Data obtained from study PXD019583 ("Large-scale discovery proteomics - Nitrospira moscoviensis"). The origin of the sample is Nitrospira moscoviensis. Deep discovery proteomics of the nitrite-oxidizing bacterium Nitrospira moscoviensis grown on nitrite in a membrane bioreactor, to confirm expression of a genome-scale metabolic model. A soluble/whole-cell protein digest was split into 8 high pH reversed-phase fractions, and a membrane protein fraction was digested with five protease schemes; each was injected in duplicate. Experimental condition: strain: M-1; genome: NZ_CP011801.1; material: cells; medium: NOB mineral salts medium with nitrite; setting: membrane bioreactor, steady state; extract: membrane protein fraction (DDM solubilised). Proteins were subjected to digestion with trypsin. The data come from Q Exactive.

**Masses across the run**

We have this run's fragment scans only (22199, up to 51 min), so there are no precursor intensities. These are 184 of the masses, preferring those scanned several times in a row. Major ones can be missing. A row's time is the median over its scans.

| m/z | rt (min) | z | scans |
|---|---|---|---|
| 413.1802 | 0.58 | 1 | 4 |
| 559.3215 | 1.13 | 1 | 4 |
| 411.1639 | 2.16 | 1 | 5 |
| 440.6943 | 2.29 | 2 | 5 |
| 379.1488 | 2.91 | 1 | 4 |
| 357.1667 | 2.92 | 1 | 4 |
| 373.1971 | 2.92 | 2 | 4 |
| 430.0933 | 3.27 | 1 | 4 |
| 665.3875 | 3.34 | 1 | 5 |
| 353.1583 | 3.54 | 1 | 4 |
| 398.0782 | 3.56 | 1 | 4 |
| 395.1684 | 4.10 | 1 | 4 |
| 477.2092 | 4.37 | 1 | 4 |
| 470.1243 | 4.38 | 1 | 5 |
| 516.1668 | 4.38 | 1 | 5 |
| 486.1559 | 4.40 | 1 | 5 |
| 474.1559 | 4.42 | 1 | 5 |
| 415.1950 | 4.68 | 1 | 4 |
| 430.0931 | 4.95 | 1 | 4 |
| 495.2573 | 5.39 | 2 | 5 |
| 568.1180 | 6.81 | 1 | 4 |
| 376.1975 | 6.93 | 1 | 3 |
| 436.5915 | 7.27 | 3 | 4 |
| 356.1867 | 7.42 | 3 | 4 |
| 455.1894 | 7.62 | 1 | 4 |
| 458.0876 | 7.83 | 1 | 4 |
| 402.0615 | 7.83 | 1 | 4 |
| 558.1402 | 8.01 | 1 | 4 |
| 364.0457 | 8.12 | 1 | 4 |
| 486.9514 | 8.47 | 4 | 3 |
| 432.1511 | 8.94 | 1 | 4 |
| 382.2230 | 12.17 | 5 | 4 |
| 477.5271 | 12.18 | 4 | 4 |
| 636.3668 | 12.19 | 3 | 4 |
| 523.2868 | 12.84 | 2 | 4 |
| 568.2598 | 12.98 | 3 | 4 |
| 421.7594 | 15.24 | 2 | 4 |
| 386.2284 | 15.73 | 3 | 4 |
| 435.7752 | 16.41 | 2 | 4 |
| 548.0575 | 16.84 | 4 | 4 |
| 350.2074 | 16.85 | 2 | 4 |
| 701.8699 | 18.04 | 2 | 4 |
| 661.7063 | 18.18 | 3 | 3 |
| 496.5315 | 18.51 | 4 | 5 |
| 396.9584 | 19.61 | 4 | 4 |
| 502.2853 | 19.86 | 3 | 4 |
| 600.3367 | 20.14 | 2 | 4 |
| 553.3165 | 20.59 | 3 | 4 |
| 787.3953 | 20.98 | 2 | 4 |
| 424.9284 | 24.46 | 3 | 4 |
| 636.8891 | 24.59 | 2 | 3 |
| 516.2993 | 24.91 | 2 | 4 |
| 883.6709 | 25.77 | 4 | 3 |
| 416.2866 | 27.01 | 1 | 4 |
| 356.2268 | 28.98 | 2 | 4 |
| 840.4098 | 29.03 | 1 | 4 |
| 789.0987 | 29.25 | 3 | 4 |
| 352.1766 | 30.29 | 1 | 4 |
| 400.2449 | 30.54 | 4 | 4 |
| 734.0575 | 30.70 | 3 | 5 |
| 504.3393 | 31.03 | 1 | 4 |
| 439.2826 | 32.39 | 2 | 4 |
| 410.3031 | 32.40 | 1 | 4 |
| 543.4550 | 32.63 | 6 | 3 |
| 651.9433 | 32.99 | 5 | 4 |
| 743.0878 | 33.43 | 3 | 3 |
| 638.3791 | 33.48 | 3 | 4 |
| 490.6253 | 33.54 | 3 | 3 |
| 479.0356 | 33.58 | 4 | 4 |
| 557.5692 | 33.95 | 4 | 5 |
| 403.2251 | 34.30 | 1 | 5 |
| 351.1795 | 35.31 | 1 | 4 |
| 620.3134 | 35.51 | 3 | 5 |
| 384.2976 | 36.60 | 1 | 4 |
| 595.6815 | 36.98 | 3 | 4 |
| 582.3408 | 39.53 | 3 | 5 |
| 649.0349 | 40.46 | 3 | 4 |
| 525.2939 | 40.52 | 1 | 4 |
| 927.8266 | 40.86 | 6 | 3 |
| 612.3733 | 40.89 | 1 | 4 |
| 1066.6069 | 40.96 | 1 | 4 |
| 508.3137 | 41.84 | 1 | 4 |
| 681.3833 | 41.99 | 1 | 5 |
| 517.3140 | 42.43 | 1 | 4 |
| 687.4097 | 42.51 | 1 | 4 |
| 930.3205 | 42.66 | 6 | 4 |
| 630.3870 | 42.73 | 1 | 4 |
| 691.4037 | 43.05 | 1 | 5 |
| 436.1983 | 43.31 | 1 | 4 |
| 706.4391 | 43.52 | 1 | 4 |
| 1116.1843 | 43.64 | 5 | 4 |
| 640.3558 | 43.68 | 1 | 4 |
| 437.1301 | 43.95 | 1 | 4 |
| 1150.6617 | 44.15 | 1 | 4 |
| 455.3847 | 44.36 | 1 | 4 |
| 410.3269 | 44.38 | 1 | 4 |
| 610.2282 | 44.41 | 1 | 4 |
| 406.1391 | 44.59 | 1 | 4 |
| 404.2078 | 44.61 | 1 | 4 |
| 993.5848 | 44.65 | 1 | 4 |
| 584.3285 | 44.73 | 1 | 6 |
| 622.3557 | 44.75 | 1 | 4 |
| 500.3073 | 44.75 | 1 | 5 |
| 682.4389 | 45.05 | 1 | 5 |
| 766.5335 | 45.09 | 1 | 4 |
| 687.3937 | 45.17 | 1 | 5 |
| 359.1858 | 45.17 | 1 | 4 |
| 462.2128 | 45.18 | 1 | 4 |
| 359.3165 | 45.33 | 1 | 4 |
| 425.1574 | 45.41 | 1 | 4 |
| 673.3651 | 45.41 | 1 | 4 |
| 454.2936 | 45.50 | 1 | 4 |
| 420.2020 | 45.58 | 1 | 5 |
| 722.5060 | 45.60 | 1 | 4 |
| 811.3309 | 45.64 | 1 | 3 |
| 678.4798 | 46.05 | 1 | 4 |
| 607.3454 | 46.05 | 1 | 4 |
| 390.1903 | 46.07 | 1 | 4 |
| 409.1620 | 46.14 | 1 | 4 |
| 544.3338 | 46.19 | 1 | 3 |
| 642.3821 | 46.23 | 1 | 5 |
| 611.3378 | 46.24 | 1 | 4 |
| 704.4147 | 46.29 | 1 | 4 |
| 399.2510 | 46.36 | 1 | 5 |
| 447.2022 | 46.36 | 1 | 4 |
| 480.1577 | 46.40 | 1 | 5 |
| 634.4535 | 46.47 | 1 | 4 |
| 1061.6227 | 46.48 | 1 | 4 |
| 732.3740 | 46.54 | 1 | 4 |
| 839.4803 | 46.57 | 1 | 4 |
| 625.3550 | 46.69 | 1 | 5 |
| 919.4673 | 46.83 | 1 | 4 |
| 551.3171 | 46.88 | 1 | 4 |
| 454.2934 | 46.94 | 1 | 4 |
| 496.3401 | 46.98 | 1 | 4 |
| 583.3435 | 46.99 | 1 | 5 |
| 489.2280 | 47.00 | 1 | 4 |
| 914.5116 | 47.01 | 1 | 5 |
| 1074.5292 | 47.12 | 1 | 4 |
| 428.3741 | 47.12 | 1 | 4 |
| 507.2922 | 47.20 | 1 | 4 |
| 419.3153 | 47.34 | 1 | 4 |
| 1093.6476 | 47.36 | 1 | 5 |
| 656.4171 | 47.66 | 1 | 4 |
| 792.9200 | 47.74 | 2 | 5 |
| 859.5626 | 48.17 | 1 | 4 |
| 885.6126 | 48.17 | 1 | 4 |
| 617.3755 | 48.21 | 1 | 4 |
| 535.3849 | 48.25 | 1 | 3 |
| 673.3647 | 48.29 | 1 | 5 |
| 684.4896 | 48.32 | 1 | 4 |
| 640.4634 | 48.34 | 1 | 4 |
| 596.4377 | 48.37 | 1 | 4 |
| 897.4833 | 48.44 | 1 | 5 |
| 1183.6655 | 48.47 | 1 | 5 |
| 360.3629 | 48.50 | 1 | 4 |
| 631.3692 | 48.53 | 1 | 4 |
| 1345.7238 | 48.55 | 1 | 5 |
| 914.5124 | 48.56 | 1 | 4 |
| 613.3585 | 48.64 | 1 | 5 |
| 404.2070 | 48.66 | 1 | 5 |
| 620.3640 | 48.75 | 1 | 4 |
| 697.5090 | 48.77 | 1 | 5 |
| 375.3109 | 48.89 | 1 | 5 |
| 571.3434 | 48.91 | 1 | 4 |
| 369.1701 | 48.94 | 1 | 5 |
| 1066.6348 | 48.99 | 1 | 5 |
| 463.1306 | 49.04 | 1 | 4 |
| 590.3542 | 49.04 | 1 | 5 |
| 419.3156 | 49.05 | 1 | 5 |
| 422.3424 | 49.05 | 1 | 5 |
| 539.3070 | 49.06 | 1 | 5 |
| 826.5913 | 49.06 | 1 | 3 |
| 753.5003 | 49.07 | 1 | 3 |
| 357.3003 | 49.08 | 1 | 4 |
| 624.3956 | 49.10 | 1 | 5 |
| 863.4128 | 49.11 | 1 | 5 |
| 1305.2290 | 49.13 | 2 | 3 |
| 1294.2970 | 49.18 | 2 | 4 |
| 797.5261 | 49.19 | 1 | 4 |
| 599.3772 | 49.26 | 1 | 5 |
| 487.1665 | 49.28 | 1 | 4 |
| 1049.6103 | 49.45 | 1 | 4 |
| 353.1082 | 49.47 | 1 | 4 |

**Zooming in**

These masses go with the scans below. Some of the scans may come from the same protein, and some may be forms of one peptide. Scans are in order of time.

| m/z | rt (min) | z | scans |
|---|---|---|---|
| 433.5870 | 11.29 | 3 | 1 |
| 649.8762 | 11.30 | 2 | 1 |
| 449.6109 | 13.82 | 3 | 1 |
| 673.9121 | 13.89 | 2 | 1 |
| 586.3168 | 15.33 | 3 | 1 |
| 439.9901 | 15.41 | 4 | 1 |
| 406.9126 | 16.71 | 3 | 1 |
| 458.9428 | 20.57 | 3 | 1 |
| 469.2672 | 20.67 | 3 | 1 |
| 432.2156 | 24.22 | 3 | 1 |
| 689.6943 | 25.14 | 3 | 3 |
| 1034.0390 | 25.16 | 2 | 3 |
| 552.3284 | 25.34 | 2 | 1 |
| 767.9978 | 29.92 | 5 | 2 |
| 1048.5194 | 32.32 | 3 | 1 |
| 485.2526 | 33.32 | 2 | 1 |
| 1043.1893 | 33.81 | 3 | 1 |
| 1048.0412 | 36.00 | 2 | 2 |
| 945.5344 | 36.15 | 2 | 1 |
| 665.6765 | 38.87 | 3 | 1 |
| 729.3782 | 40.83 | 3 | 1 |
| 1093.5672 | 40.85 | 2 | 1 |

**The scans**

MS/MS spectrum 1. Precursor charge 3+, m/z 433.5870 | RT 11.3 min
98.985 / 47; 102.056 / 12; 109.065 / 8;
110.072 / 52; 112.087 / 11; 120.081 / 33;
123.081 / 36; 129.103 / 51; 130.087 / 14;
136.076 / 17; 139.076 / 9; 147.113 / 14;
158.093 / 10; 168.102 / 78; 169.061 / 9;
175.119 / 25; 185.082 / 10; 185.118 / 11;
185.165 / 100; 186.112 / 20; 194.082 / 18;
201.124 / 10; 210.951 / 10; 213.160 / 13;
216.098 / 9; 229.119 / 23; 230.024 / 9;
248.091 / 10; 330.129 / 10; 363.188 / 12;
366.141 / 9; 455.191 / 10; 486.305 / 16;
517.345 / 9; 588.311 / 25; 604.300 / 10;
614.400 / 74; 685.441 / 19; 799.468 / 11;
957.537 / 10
Proposed peptide: LVEGTNAPTRLK (99%)
Protein: Putative dihem cytochrome c (NITMOv2_3642, A0A0K2GGR8)
Peaks accounted for:
mz,ion
185.165,a2
614.400,y5
129.103,y1-H2O
685.441,y6
130.087,y1-NH3
147.113,y1
213.160,b2
102.056,E immonium
112.087,R-NH3 immonium
799.468,y7
957.537,y9
517.345,y4

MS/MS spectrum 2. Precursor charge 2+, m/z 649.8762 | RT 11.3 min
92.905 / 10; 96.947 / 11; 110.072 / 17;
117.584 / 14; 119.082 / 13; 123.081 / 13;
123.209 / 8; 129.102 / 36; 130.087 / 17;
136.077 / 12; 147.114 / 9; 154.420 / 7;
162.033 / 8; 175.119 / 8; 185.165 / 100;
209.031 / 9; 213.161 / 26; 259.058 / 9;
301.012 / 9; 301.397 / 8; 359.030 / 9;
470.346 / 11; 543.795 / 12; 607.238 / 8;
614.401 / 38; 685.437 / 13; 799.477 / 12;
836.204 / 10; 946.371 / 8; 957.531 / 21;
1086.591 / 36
The same neutral mass as scan 1, in a different charge state and at about the same time. Shared peaks include scan 1's b2, y1, y5, y6, y7 and y9.
Proposed peptide: LVEGTNAPTRLK (99%)
Protein: Putative dihem cytochrome c (NITMOv2_3642, A0A0K2GGR8)
Peaks accounted for:
mz,ion
185.165,a2
614.401,y5
129.102,y1-H2O
1086.591,y10
213.161,b2
957.531,y9
130.087,y1-NH3
685.437,y6
543.795,y10^2
799.477,y7
147.114,y1

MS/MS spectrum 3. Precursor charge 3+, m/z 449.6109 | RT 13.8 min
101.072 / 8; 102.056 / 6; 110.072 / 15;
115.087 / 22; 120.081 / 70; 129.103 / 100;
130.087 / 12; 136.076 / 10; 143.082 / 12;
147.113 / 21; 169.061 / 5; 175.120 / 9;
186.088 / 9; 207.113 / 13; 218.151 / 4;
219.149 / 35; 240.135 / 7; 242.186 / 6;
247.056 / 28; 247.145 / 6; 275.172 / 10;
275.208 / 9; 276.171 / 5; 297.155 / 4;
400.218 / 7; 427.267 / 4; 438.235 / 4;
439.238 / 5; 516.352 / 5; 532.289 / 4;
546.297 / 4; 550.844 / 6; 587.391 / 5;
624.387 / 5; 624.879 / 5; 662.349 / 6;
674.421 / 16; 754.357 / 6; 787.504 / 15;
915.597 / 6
Proposed peptide: VFGQKLSAGALKK (99%)
Protein: Putative dihem cytochrome c (NITMOv2_3642, A0A0K2GGR8)
Peaks accounted for:
mz,ion
129.103,y1-H2O
120.081,F immonium
219.149,a2
147.113,y1
674.421,y7
787.504,y8
130.087,y1-NH3
186.088,internal GQ
275.208,y2
101.072,Q immonium
915.597,y9
247.145,b2
550.844,y11^2
242.186,internal KL
276.171,a3
516.352,y5
587.391,y6
427.267,internal GQKL

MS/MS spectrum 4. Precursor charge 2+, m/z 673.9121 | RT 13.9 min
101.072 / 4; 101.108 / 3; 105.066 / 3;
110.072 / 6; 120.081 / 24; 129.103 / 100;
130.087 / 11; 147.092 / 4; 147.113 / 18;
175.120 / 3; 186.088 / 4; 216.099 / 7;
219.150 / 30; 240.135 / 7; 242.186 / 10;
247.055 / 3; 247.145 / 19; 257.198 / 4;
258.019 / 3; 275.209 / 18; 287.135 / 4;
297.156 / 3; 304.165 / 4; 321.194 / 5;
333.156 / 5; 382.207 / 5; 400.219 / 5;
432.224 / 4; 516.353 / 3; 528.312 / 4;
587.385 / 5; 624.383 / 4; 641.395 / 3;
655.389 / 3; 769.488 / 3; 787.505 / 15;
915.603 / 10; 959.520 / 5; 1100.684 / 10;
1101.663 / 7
Same neutral mass as scan 3, in a different charge state and at about the same time. Shared peaks include that scan's b2, y1, y2, y5, y6, y8 and y9.
Proposed peptide: VFGQKLSAGALKK (99%)
Protein: Putative dihem cytochrome c (NITMOv2_3642, A0A0K2GGR8)
Peaks accounted for:
mz,ion
129.103,y1-H2O
219.150,a2
120.081,F immonium
247.145,b2
147.113,y1
275.209,y2
787.505,y8
130.087,y1-NH3
242.186,internal KL
915.603,y9
1100.684,y11
216.099,internal SAG
333.156,internal FGQ
959.520,b10
587.385,y6
304.165,b3
624.383,y12^2
432.224,b4
186.088,internal GQ
287.135,internal SAGA
101.072,Q immonium
257.198,y2-H2O
769.488,y8-H2O
516.353,y5
101.108,K immonium
655.389,b6-H2O

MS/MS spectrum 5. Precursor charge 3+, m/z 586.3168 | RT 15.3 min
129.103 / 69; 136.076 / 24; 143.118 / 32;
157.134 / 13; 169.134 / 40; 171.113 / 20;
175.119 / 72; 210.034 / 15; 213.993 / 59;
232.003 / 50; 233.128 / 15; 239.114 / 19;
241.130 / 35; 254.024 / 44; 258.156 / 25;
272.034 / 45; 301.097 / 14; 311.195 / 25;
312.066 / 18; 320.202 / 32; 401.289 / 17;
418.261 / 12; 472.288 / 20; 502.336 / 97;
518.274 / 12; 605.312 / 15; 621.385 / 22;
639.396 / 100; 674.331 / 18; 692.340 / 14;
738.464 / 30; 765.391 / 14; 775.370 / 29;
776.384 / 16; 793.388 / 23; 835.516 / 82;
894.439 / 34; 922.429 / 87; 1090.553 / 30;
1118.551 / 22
Proposed peptide: TRPYSSTEPVHTLIR (99%)
Protein: Bifunctional NAD(P)H-hydrate repair enzyme (nnr, A0A0K2GIS6)
Peaks accounted for:
mz,ion
639.396,y5
502.336,y4
922.429,b8
835.516,y7
175.119,y1
241.130,b2-NH3
894.439,a8
320.202,y5^2
1090.553,a10
738.464,y6
775.370,b7-H2O
258.156,b2
311.195,y5-H2O^2
136.076,Y immonium
793.388,b7
621.385,y5-H2O
1118.551,b10
239.114,internal HT
674.331,b6-H2O
401.289,y3
605.312,b5
692.340,b6
765.391,a7
518.274,b4
418.261,y7^2

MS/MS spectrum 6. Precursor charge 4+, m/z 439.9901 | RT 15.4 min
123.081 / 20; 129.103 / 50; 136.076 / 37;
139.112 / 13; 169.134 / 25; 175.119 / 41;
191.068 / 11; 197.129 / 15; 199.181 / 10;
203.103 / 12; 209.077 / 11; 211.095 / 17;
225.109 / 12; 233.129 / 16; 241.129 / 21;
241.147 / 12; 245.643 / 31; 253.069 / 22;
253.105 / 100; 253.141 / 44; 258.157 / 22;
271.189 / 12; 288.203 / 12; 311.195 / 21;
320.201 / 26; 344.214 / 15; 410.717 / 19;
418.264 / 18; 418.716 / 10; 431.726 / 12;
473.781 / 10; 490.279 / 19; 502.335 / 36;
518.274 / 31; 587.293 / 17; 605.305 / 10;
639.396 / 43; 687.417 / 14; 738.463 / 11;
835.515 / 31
Same neutral mass as scan 5, in a different charge state and at about the same time. The peaks in common include that scan's b5, y1, y4, y5, y5^2, y6, y7 and y7^2.
Proposed peptide: TRPYSSTEPVHTLIR (99%)
Protein: Bifunctional NAD(P)H-hydrate repair enzyme (nnr, A0A0K2GIS6)
Peaks accounted for:
mz,ion
639.396,y5
175.119,y1
136.076,Y immonium
502.335,y4
518.274,b4
835.515,y7
320.201,y5^2
169.134,internal PV-CO
258.157,b2
241.129,b2-NH3
311.195,y5-H2O^2
490.279,a4
418.264,y7^2
587.293,b5-H2O
197.129,internal PV
288.203,y2
738.463,y6
605.305,b5
473.781,y8-H2O^2

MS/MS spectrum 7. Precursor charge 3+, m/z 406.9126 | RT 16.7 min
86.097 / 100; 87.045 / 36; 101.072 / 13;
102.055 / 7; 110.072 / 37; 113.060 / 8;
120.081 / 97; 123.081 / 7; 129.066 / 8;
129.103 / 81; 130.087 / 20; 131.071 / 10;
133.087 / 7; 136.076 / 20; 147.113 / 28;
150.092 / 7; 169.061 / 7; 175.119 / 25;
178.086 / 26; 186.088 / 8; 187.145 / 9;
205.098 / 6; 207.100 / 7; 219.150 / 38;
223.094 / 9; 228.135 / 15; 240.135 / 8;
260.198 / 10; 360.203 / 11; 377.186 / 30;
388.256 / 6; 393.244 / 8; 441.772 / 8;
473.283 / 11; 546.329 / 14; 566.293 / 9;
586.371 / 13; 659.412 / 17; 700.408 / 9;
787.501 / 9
Relative to scan 4, the neutral mass is about 128.09 Da lighter. The peaks in common include scan 4's y1. Shifted by that mass: that scan's y5 to 388.256 (y4 here), y8 to 659.412 (y7 here), y9 to 787.501 (y8 here).
Proposed peptide: VFGQKLSAGALK (99%)
Protein: Putative dihem cytochrome c (NITMOv2_3642, A0A0K2GGR8)
Peaks accounted for:
mz,ion
86.097,L/I immonium
120.081,F immonium
129.103,y1-H2O
219.150,a2
147.113,y1
130.087,y1-NH3
659.412,y7
546.329,y6
101.072,Q immonium
260.198,y2
787.501,y8
186.088,internal GQ
129.066,internal AG
388.256,y4
205.098,internal FG

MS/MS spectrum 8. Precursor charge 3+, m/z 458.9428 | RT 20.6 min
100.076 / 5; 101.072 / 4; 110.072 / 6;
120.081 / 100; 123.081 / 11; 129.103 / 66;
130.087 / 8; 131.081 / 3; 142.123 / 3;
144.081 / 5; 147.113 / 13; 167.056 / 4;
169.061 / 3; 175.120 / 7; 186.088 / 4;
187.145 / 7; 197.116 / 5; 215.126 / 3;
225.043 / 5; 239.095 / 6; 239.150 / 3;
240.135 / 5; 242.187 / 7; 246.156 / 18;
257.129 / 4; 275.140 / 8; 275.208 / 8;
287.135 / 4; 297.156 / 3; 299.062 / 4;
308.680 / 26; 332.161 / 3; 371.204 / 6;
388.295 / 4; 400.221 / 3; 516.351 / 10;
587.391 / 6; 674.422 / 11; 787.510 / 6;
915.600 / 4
Compared with scan 3, this peptide measures about 28.00 Da heavier. The peaks in common include scan 3's y1, y2, y5, y6, y7, y8 and y9. Shifted by that mass: scan 3's b2 to 275.140.
Proposed peptide: [Formyl]-VFGQKLSAGALKK (85%)
Protein: Putative dihem cytochrome c (NITMOv2_3642, A0A0K2GGR8)
Peaks accounted for:
mz,ion
120.081,F immonium
129.103,y1-H2O
147.113,y1
674.422,y7
516.351,y5
130.087,y1-NH3
275.140,b2
275.208,y2
242.187,internal KL
587.391,y6
787.510,y8
100.076,a1
186.088,internal GQ
915.600,y9
287.135,internal SAGA
388.295,y3
257.129,b2-H2O
101.072,Q immonium
332.161,b3

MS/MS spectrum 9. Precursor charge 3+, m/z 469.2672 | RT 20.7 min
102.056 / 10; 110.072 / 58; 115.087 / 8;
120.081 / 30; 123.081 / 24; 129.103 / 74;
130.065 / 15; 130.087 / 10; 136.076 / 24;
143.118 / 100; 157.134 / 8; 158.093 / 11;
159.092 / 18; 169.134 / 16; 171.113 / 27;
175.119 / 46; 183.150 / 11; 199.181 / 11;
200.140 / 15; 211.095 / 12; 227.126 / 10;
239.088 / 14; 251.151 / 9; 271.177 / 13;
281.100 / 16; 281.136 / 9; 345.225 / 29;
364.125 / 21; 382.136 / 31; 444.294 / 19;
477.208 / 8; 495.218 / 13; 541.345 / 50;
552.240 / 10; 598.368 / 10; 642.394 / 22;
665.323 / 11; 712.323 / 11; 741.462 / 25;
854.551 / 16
Proposed peptide: AVEDHLVTPVGLR (99%)
Protein: Putative Glycogen debranching enzyme (NITMOv2_0997, A0A0K2G9A0)
Peaks accounted for:
mz,ion
143.118,a2
110.072,H immonium
541.345,y5
175.119,y1
382.136,internal EDH
345.225,y3
171.113,b2
741.462,y7
642.394,y6
364.125,internal EDH-H2O
444.294,y4
854.551,y8
271.177,y5^2
495.218,internal EDHL
158.093,y1-NH3
665.323,b6
552.240,b5
102.056,E immonium
251.151,internal HL

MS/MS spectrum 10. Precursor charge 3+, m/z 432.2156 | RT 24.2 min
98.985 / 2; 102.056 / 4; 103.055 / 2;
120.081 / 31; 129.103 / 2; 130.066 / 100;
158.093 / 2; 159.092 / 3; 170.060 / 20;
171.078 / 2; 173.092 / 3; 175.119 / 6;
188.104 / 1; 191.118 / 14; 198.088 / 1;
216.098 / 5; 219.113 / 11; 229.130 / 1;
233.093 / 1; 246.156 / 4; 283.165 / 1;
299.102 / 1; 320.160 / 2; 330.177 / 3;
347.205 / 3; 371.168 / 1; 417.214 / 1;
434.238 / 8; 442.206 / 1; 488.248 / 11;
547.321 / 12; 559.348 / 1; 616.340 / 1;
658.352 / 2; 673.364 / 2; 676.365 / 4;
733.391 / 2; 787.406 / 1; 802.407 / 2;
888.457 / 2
Proposed peptide: not identified

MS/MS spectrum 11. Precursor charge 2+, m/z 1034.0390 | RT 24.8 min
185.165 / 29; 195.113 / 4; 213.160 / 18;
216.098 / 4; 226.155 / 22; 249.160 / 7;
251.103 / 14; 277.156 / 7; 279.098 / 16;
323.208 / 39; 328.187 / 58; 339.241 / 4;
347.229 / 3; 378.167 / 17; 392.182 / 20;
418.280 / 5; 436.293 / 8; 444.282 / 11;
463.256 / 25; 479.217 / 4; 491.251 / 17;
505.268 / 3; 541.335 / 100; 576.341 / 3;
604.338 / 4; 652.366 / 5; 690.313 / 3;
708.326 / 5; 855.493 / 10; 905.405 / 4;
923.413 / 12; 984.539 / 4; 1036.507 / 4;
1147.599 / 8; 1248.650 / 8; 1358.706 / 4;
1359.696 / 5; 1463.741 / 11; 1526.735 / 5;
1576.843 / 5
Proposed peptide: IVDYLSQTYEGKEPPKIS (99%)
Protein: Putative dihem cytochrome c (NITMOv2_3642, A0A0K2GGR8)
Peaks accounted for:
mz,ion
541.335,y5
328.187,b3
323.208,internal PPK
185.165,a2
463.256,a4
226.155,internal PK
392.182,internal DYL
213.160,b2
378.167,internal VDY
491.251,b4
279.098,internal DY
251.103,internal DY-CO
1463.741,y13
444.282,y4
855.493,y8
1248.650,y11
1147.599,y10
436.293,internal PPKI
277.156,internal YL
249.160,internal YL-CO
652.366,y6-H2O
1526.735,b13
1358.706,y12-H2O
604.338,b5
984.539,y9
339.241,internal PKI
195.113,internal PP
479.217,internal DYLS
216.098,internal SQ
576.341,a5
347.229,y3

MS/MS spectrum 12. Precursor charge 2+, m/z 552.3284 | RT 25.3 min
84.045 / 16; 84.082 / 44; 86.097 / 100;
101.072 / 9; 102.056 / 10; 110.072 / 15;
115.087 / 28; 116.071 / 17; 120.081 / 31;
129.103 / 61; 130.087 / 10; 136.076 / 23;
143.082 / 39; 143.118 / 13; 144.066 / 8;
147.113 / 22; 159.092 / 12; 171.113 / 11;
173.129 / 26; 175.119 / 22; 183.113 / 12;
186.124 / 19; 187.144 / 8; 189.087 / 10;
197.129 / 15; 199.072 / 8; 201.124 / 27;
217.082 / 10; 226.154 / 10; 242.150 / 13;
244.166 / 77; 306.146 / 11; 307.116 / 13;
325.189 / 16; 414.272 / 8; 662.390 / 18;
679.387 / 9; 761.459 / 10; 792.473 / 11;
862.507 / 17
Proposed peptide: AAVTVTFGLPK (99%)
Protein: Bifunctional NAD(P)H-hydrate repair enzyme (nnr, A0A0K2GIS6)
Peaks accounted for:
mz,ion
86.097,L/I immonium
244.166,y2
129.103,y1-H2O
84.082,K-NH3 immonium
143.082,b2
120.081,F immonium
115.087,a2
201.124,internal VT
173.129,internal VT-CO
147.113,y1
662.390,y6
862.507,y8
325.189,b4-H2O
143.118,internal AV-CO
242.150,b3
183.113,internal VT-H2O
306.146,internal TFG
171.113,internal AV
761.459,y7
226.154,y2-H2O
130.087,y1-NH3
414.272,y4

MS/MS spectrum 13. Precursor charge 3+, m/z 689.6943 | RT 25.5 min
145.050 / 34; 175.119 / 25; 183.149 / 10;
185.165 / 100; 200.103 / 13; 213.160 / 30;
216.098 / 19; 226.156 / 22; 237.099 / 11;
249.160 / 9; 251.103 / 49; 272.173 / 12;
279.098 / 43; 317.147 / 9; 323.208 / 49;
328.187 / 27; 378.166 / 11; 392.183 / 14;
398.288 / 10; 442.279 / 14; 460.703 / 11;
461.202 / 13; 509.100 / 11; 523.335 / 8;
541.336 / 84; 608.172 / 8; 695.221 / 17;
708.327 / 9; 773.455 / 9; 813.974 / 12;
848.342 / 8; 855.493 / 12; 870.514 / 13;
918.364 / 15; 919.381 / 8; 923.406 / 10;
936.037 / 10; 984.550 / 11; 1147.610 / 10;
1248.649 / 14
The same neutral mass as scan 11, at another charge. The peaks in common include scan 11's b2, b3, y5, y8, y10 and y11.
Proposed peptide: IVDYLSQTYEGKEPPKIS (90%)
Protein: Putative dihem cytochrome c (NITMOv2_3642, A0A0K2GGR8)
Peaks accounted for:
mz,ion
185.165,a2
541.336,y5
323.208,internal PPK
213.160,b2
328.187,b3
392.183,internal DYL
1248.649,y11
855.493,y8
378.166,internal VDY
1147.610,y10
317.147,internal SQT

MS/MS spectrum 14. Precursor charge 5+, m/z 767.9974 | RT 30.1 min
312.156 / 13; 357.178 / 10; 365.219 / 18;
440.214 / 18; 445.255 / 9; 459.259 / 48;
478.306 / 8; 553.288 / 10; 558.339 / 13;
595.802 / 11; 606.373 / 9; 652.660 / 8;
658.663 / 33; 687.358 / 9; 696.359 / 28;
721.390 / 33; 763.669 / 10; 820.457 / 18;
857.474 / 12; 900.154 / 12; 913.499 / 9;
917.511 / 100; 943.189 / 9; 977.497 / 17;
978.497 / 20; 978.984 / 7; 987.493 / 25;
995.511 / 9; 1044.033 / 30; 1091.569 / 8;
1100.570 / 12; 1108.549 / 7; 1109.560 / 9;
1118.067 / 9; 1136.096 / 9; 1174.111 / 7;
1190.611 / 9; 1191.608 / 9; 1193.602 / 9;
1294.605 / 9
Proposed peptide: FIPEADRPKQQEDKPAGPASALLADGSEPVDQIFAK (60%)
Protein: Putative dihem cytochrome c (NITMOv2_3642, A0A0K2GGR8), if the peptide is right
Peaks accounted for:
mz,ion
917.511,y8
459.259,y8^2
721.390,y6
440.214,internal PVDQ
365.219,y3
820.457,y7
312.156,internal PVD
595.802,y11^2
357.178,internal DQI
1191.608,y11 isotope
1190.611,y11
478.306,y4
1174.111,b22^2

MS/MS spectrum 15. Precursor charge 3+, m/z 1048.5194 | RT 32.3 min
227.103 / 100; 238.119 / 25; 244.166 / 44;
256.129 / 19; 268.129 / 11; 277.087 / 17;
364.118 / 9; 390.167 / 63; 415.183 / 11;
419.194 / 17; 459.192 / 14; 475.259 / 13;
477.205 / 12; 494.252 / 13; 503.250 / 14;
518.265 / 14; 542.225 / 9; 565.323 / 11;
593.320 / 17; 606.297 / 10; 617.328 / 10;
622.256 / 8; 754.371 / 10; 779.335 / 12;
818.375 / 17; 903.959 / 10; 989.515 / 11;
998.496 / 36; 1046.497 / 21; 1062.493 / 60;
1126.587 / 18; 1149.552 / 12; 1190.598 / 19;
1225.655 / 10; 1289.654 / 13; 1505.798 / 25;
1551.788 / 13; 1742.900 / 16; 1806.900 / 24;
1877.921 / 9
Proposed peptide: STPEYIM[Oxidation]ESIVAPSAYVVKPFPDNTM[Oxidation]PK (90%)
Protein: Putative dihem cytochrome c (NITMOv2_3642, A0A0K2GGR8)
Peaks accounted for:
mz,ion
390.167,internal PEY
1062.493,y9
244.166,y2
998.496,y9-CH4SO
238.119,y4-NH3^2
1806.900,y16
1190.598,y10
256.129,internal APS
1126.587,y10-CH4SO
419.194,internal PSAY
818.375,y7
503.250,internal PEYI
518.265,internal PSAYV
1551.788,y13
1289.654,y11
477.205,internal IM[Oxidation]ES
415.183,b4
268.129,b3-H2O
903.959,y16^2
617.328,internal PSAYVV
1225.655,y11-CH4SO
606.297,y5
754.371,y7-CH4SO
364.118,internal M[Oxidation]ES

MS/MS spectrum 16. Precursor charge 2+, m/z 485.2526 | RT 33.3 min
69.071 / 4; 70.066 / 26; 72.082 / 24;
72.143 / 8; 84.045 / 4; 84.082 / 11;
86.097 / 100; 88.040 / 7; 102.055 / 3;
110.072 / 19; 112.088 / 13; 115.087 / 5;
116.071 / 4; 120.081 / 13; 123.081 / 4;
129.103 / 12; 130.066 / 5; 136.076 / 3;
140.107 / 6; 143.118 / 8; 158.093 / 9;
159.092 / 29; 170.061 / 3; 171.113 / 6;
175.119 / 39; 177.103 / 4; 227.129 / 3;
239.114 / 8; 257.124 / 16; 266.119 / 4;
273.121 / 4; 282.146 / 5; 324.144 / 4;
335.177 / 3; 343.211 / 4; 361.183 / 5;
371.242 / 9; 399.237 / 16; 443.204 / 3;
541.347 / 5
Proposed peptide: IGWGLWHT (90%)
Protein: Transmembrane protein (NITMOv2_1063, A0A0K2G9G3)
Peaks accounted for:
mz,ion
86.097,L/I immonium
159.092,W immonium
110.072,H immonium
257.124,y2
239.114,y2-H2O
143.118,a2
171.113,b2
324.144,internal WH
443.204,y3
102.055,y1-H2O

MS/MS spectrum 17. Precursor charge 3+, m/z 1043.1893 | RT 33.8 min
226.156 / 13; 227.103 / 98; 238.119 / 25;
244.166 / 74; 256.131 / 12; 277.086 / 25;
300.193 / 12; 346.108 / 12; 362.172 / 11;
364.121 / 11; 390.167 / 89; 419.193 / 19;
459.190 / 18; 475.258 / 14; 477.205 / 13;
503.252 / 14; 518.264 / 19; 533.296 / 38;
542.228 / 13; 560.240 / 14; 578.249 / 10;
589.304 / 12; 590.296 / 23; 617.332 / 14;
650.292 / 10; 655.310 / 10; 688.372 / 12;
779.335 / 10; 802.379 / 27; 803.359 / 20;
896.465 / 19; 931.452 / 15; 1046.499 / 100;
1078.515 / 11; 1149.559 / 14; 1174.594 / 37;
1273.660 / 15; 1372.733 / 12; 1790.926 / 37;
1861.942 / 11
Compared with scan 15, the neutral mass is about 15.99 Da lighter. The peaks in common include that scan's y2. Shifted by that mass: scan 15's y5 to 590.296, y7 to 802.379, y9 to 1046.499, y10 to 1174.594, y11 to 1273.660.
Proposed peptide: STPEYIM[Oxidation]ESIVAPSAYVVKPFPDNTMPK (90%)
Protein: Putative dihem cytochrome c (NITMOv2_3642, A0A0K2GGR8)
Peaks accounted for:
mz,ion
1046.499,y9
390.167,internal PEY
244.166,y2
1174.594,y10
1790.926,y16
802.379,y7
238.119,internal APS-H2O
590.296,y5
518.264,internal PSAYV
419.193,internal PSAY
1273.660,y11
560.240,b5-H2O
617.332,internal PSAYVV
503.252,internal PEYI
477.205,internal IM[Oxidation]ES
226.156,y2-H2O
1372.733,y12
256.131,internal APS
300.193,internal SIV
1861.942,y17
578.249,b5

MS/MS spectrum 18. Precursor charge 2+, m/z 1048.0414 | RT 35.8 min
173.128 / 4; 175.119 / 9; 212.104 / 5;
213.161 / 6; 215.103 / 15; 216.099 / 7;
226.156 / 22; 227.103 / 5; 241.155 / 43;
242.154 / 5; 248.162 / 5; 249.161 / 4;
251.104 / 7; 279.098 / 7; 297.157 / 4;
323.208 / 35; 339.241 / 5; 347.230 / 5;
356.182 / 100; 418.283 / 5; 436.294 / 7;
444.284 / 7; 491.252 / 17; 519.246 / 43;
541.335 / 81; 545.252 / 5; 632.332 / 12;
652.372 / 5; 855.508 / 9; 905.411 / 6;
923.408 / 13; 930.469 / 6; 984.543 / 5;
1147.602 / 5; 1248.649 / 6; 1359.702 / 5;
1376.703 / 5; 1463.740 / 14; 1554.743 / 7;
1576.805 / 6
Relative to scan 11, this peptide measures about 28.00 Da heavier. Recurring here: scan 11's y3, y4, y5, y9, y10, y11 and y13. Moved by the same mass: scan 11's b3 to 356.182, b4 to 519.246, b5 to 632.332, b13 to 1554.743.
Proposed peptide: [Formyl]-IVDYLSQTYEGKEPPKIS (90%)
Protein: Putative dihem cytochrome c (NITMOv2_3642, A0A0K2GGR8)
Peaks accounted for:
mz,ion
356.182,b3
541.335,y5
241.155,b2
519.246,b4
323.208,internal PPK
226.156,internal PK
491.252,a4
215.103,internal VD
1463.740,y13
632.332,b5
216.099,internal SQ
251.104,internal DY-CO
444.284,y4
436.294,internal PPKI
1554.743,b13
279.098,internal DY
213.161,a2
1248.649,y11
984.543,y9
652.372,y6-H2O
339.241,internal PKI
1147.602,y10
1376.703,y12
227.103,internal EP
347.230,y3

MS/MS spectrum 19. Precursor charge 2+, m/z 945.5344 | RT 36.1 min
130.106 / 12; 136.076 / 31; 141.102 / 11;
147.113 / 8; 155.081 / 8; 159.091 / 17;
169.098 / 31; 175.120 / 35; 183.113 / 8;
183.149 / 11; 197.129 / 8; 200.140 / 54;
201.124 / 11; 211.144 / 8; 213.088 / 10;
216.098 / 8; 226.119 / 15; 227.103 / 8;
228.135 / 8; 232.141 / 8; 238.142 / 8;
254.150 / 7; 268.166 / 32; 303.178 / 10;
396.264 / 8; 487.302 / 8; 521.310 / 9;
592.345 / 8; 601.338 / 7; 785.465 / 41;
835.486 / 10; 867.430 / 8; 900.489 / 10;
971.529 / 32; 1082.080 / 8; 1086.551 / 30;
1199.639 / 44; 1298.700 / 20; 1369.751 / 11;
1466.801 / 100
Proposed peptide: [Gln->pyro-Glu]-QLAKPAVLDADALNALAGR (90%)
Protein: Bifunctional NAD(P)H-hydrate repair enzyme (nnr, A0A0K2GIS6)
Peaks accounted for:
mz,ion
1466.801,y15
200.140,internal AK
1199.639,y12
785.465,y8
175.120,y1
971.529,y10
268.166,a3
169.098,internal PA
1086.551,y11
1298.700,y13
141.102,internal PA-CO
1369.751,y14
900.489,y9
303.178,y3
521.310,b5
232.141,y2
228.135,internal LN
487.302,y5
592.345,b6
396.264,internal KPAV
197.129,a2
601.338,y6

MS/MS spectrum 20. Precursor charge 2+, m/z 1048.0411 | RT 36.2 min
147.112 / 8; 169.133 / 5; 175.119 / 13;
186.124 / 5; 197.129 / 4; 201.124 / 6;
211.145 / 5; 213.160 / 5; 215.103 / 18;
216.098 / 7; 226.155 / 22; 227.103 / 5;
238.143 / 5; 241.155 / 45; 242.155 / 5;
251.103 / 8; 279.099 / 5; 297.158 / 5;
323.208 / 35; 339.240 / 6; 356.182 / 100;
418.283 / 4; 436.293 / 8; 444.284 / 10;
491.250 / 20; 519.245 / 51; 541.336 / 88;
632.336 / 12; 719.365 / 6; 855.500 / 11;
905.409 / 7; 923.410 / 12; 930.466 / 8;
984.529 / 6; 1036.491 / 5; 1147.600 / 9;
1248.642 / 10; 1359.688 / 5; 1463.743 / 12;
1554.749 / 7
The same precursor as scan 18 and at about the same time. Shared peaks include that scan's b5, b13, y4, y5, y9, y10, y11 and y13.
Proposed peptide: [Formyl]-IVDYLSQTYEGKEPPKIS (90%)
Protein: Putative dihem cytochrome c (NITMOv2_3642, A0A0K2GGR8)
Peaks accounted for:
mz,ion
356.182,b3
541.336,y5
519.245,b4
241.155,b2
323.208,internal PPK
226.155,internal PK
491.250,a4
215.103,internal VD
1463.743,y13
632.336,b5
855.500,y8
444.284,y4
1248.642,y11
1147.600,y10
436.293,internal PPKI
930.466,b8-H2O
251.103,internal DY-CO
216.098,internal SQ
1554.749,b13
201.124,y2-H2O
719.365,b6
339.240,internal PKI
984.529,y9
227.103,internal EP
1359.688,y12-NH3
279.099,internal DY
186.124,internal GK
213.160,a2

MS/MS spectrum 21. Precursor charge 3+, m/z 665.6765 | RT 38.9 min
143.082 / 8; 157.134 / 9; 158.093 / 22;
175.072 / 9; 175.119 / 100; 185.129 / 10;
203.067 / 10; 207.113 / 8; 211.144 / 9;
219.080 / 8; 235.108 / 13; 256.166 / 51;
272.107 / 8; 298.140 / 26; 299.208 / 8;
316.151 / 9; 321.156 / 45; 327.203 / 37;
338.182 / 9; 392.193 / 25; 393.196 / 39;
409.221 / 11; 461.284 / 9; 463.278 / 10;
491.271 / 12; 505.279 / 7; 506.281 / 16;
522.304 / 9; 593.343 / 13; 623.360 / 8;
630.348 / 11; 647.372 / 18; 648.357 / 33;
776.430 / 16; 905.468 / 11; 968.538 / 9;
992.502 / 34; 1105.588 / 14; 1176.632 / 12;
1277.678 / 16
Proposed peptide: DSLASMITALSESVESAKR (99%)
Protein: Putative membrane protein (NITMOv2_3347, A0A0K2GFV9)
Peaks accounted for:
mz,ion
175.119,y1
992.502,y9
298.140,b3-H2O
158.093,y1-NH3
1277.678,y12
776.430,y7
1105.588,y10
1176.632,y11
905.468,y8
203.067,b2
175.072,a2
461.284,y4
316.151,b3

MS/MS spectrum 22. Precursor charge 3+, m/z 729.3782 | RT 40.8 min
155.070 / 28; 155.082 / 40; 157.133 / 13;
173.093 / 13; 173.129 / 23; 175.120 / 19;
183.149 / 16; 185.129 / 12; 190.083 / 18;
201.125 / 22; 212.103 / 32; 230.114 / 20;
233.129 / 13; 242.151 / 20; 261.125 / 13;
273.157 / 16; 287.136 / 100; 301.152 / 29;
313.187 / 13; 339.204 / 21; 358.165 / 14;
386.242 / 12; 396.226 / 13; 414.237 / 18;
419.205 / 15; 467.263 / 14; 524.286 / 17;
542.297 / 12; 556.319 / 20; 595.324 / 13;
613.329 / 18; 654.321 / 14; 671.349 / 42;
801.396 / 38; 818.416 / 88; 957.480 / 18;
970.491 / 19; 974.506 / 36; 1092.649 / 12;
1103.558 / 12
Proposed peptide: ATGALAGAIEDLEGVFDRLPGN (99%)
Protein: Putative membrane protein (NITMOv2_3347, A0A0K2GFV9)
Peaks accounted for:
mz,ion
287.136,y3
818.416,y7
671.349,y6
155.082,b2-H2O
801.396,y7-NH3
974.506,y9
212.103,b3-H2O
301.152,b4
556.319,y5
242.151,internal GAL
230.114,b3
970.491,b11
414.237,b5
613.329,b8
190.083,y2
957.480,y9-NH3
524.286,b7-H2O
273.157,a4
419.205,internal FDR
358.165,internal IED
654.321,y6-NH3
467.263,b6-H2O
173.093,b2
595.324,b8-H2O
157.133,internal AL-CO
396.226,b5-H2O
313.187,internal GALA
386.242,a5
1103.558,y10
185.129,internal AL
542.297,b7

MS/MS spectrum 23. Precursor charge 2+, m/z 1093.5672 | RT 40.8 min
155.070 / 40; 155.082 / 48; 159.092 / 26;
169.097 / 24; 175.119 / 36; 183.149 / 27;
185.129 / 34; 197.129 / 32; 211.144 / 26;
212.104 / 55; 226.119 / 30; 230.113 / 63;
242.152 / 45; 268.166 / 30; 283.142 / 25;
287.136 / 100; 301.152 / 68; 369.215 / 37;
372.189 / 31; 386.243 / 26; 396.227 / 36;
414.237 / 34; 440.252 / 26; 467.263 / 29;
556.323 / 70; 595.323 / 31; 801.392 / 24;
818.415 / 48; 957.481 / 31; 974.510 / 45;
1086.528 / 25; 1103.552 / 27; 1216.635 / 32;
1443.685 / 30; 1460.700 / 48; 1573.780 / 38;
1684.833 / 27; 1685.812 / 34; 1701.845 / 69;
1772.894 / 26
Same neutral mass as scan 22, in a different charge state and at about the same time. Shared peaks include scan 22's b3, b4, b5, y3, y5, y7, y9 and y10.
Proposed peptide: ATGALAGAIEDLEGVFDRLPGN (90%)
Protein: Putative membrane protein (NITMOv2_3347, A0A0K2GFV9)
Peaks accounted for:
mz,ion
287.136,y3
556.323,y5
1701.845,y16
301.152,b4
230.113,b3
212.104,b3-H2O
1460.700,y13
818.415,y7
155.082,b2-H2O
242.152,internal GAL
974.510,y9
1573.780,y14
396.227,b5-H2O
185.129,internal AL
414.237,b5
1216.635,y11
957.481,y9-NH3
595.323,b8-H2O
1443.685,y13-NH3
268.166,internal LPG
467.263,b6-H2O
183.149,internal LP-CO
1103.552,y10
1684.833,y16-NH3
211.144,internal LP
1772.894,y17
386.243,a5
283.142,b4-H2O
1086.528,y10-NH3
801.392,y7-NH3

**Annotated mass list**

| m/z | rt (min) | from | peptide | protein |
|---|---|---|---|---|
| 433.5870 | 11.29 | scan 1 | LVEGTNAPTRLK | Putative dihem cytochrome c (A0A0K2GGR8) |
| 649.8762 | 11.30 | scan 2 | LVEGTNAPTRLK | Putative dihem cytochrome c (A0A0K2GGR8) |
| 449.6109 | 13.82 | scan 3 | VFGQKLSAGALKK | Putative dihem cytochrome c (A0A0K2GGR8) |
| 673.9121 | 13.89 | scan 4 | VFGQKLSAGALKK | Putative dihem cytochrome c (A0A0K2GGR8) |
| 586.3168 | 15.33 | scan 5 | TRPYSSTEPVHTLIR | nnr |
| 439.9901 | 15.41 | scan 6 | TRPYSSTEPVHTLIR | nnr |
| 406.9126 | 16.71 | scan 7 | VFGQKLSAGALK | Putative dihem cytochrome c (A0A0K2GGR8) |
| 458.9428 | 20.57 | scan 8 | [Formyl]-VFGQKLSAGALKK | Putative dihem cytochrome c (A0A0K2GGR8) |
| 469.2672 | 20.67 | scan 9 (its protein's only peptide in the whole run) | AVEDHLVTPVGLR | Putative Glycogen debranching enzyme (A0A0K2G9A0) (rests on one peptide) |
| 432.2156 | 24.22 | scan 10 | unknown | - |
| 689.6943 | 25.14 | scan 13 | IVDYLSQTYEGKEPPKIS | Putative dihem cytochrome c (A0A0K2GGR8) |
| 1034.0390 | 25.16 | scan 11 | IVDYLSQTYEGKEPPKIS | Putative dihem cytochrome c (A0A0K2GGR8) |
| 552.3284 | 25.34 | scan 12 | AAVTVTFGLPK | nnr |
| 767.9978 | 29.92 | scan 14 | FIPEADRPKQQEDKPAGPASALLADGSEPVDQIFAK (uncertain) | Putative dihem cytochrome c (A0A0K2GGR8), if the peptide is right |
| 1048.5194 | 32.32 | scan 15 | STPEYIM[Oxidation]ESIVAPSAYVVKPFPDNTM[Oxidation]PK | Putative dihem cytochrome c (A0A0K2GGR8) |
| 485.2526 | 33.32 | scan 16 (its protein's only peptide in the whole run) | IGWGLWHT | Transmembrane protein (A0A0K2G9G3) (rests on one peptide) |
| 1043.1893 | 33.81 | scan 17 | STPEYIM[Oxidation]ESIVAPSAYVVKPFPDNTMPK | Putative dihem cytochrome c (A0A0K2GGR8) |
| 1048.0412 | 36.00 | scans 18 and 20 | [Formyl]-IVDYLSQTYEGKEPPKIS | Putative dihem cytochrome c (A0A0K2GGR8) |
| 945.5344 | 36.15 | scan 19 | [Gln->pyro-Glu]-QLAKPAVLDADALNALAGR | nnr |
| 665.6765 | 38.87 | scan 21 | DSLASMITALSESVESAKR | Putative membrane protein (A0A0K2GFV9) |
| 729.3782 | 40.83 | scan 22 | ATGALAGAIEDLEGVFDRLPGN | Putative membrane protein (A0A0K2GFV9) |
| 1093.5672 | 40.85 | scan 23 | ATGALAGAIEDLEGVFDRLPGN | Putative membrane protein (A0A0K2GFV9) |

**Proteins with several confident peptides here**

- Scans 1, 2, 3, 4, 7, 8, 11, 13, 15, 17, 18 and 20: 5 peptides of Putative dihem cytochrome c (NITMOv2_3642, A0A0K2GGR8). These scans cover residues 358-369 and 379-437 of its 437 residues. Scan 14 may belong here too.
- Scans 5, 6, 12 and 19: 3 peptides of Bifunctional NAD(P)H-hydrate repair enzyme (nnr, A0A0K2GIS6). These scans cover residues 110-124, 183-193 and 354-372 of its 518 residues.
- Scans 21, 22 and 23: 2 peptides of Putative membrane protein (NITMOv2_3347, A0A0K2GFV9). These scans cover residues 551-569 and 635-656 of its 656 residues.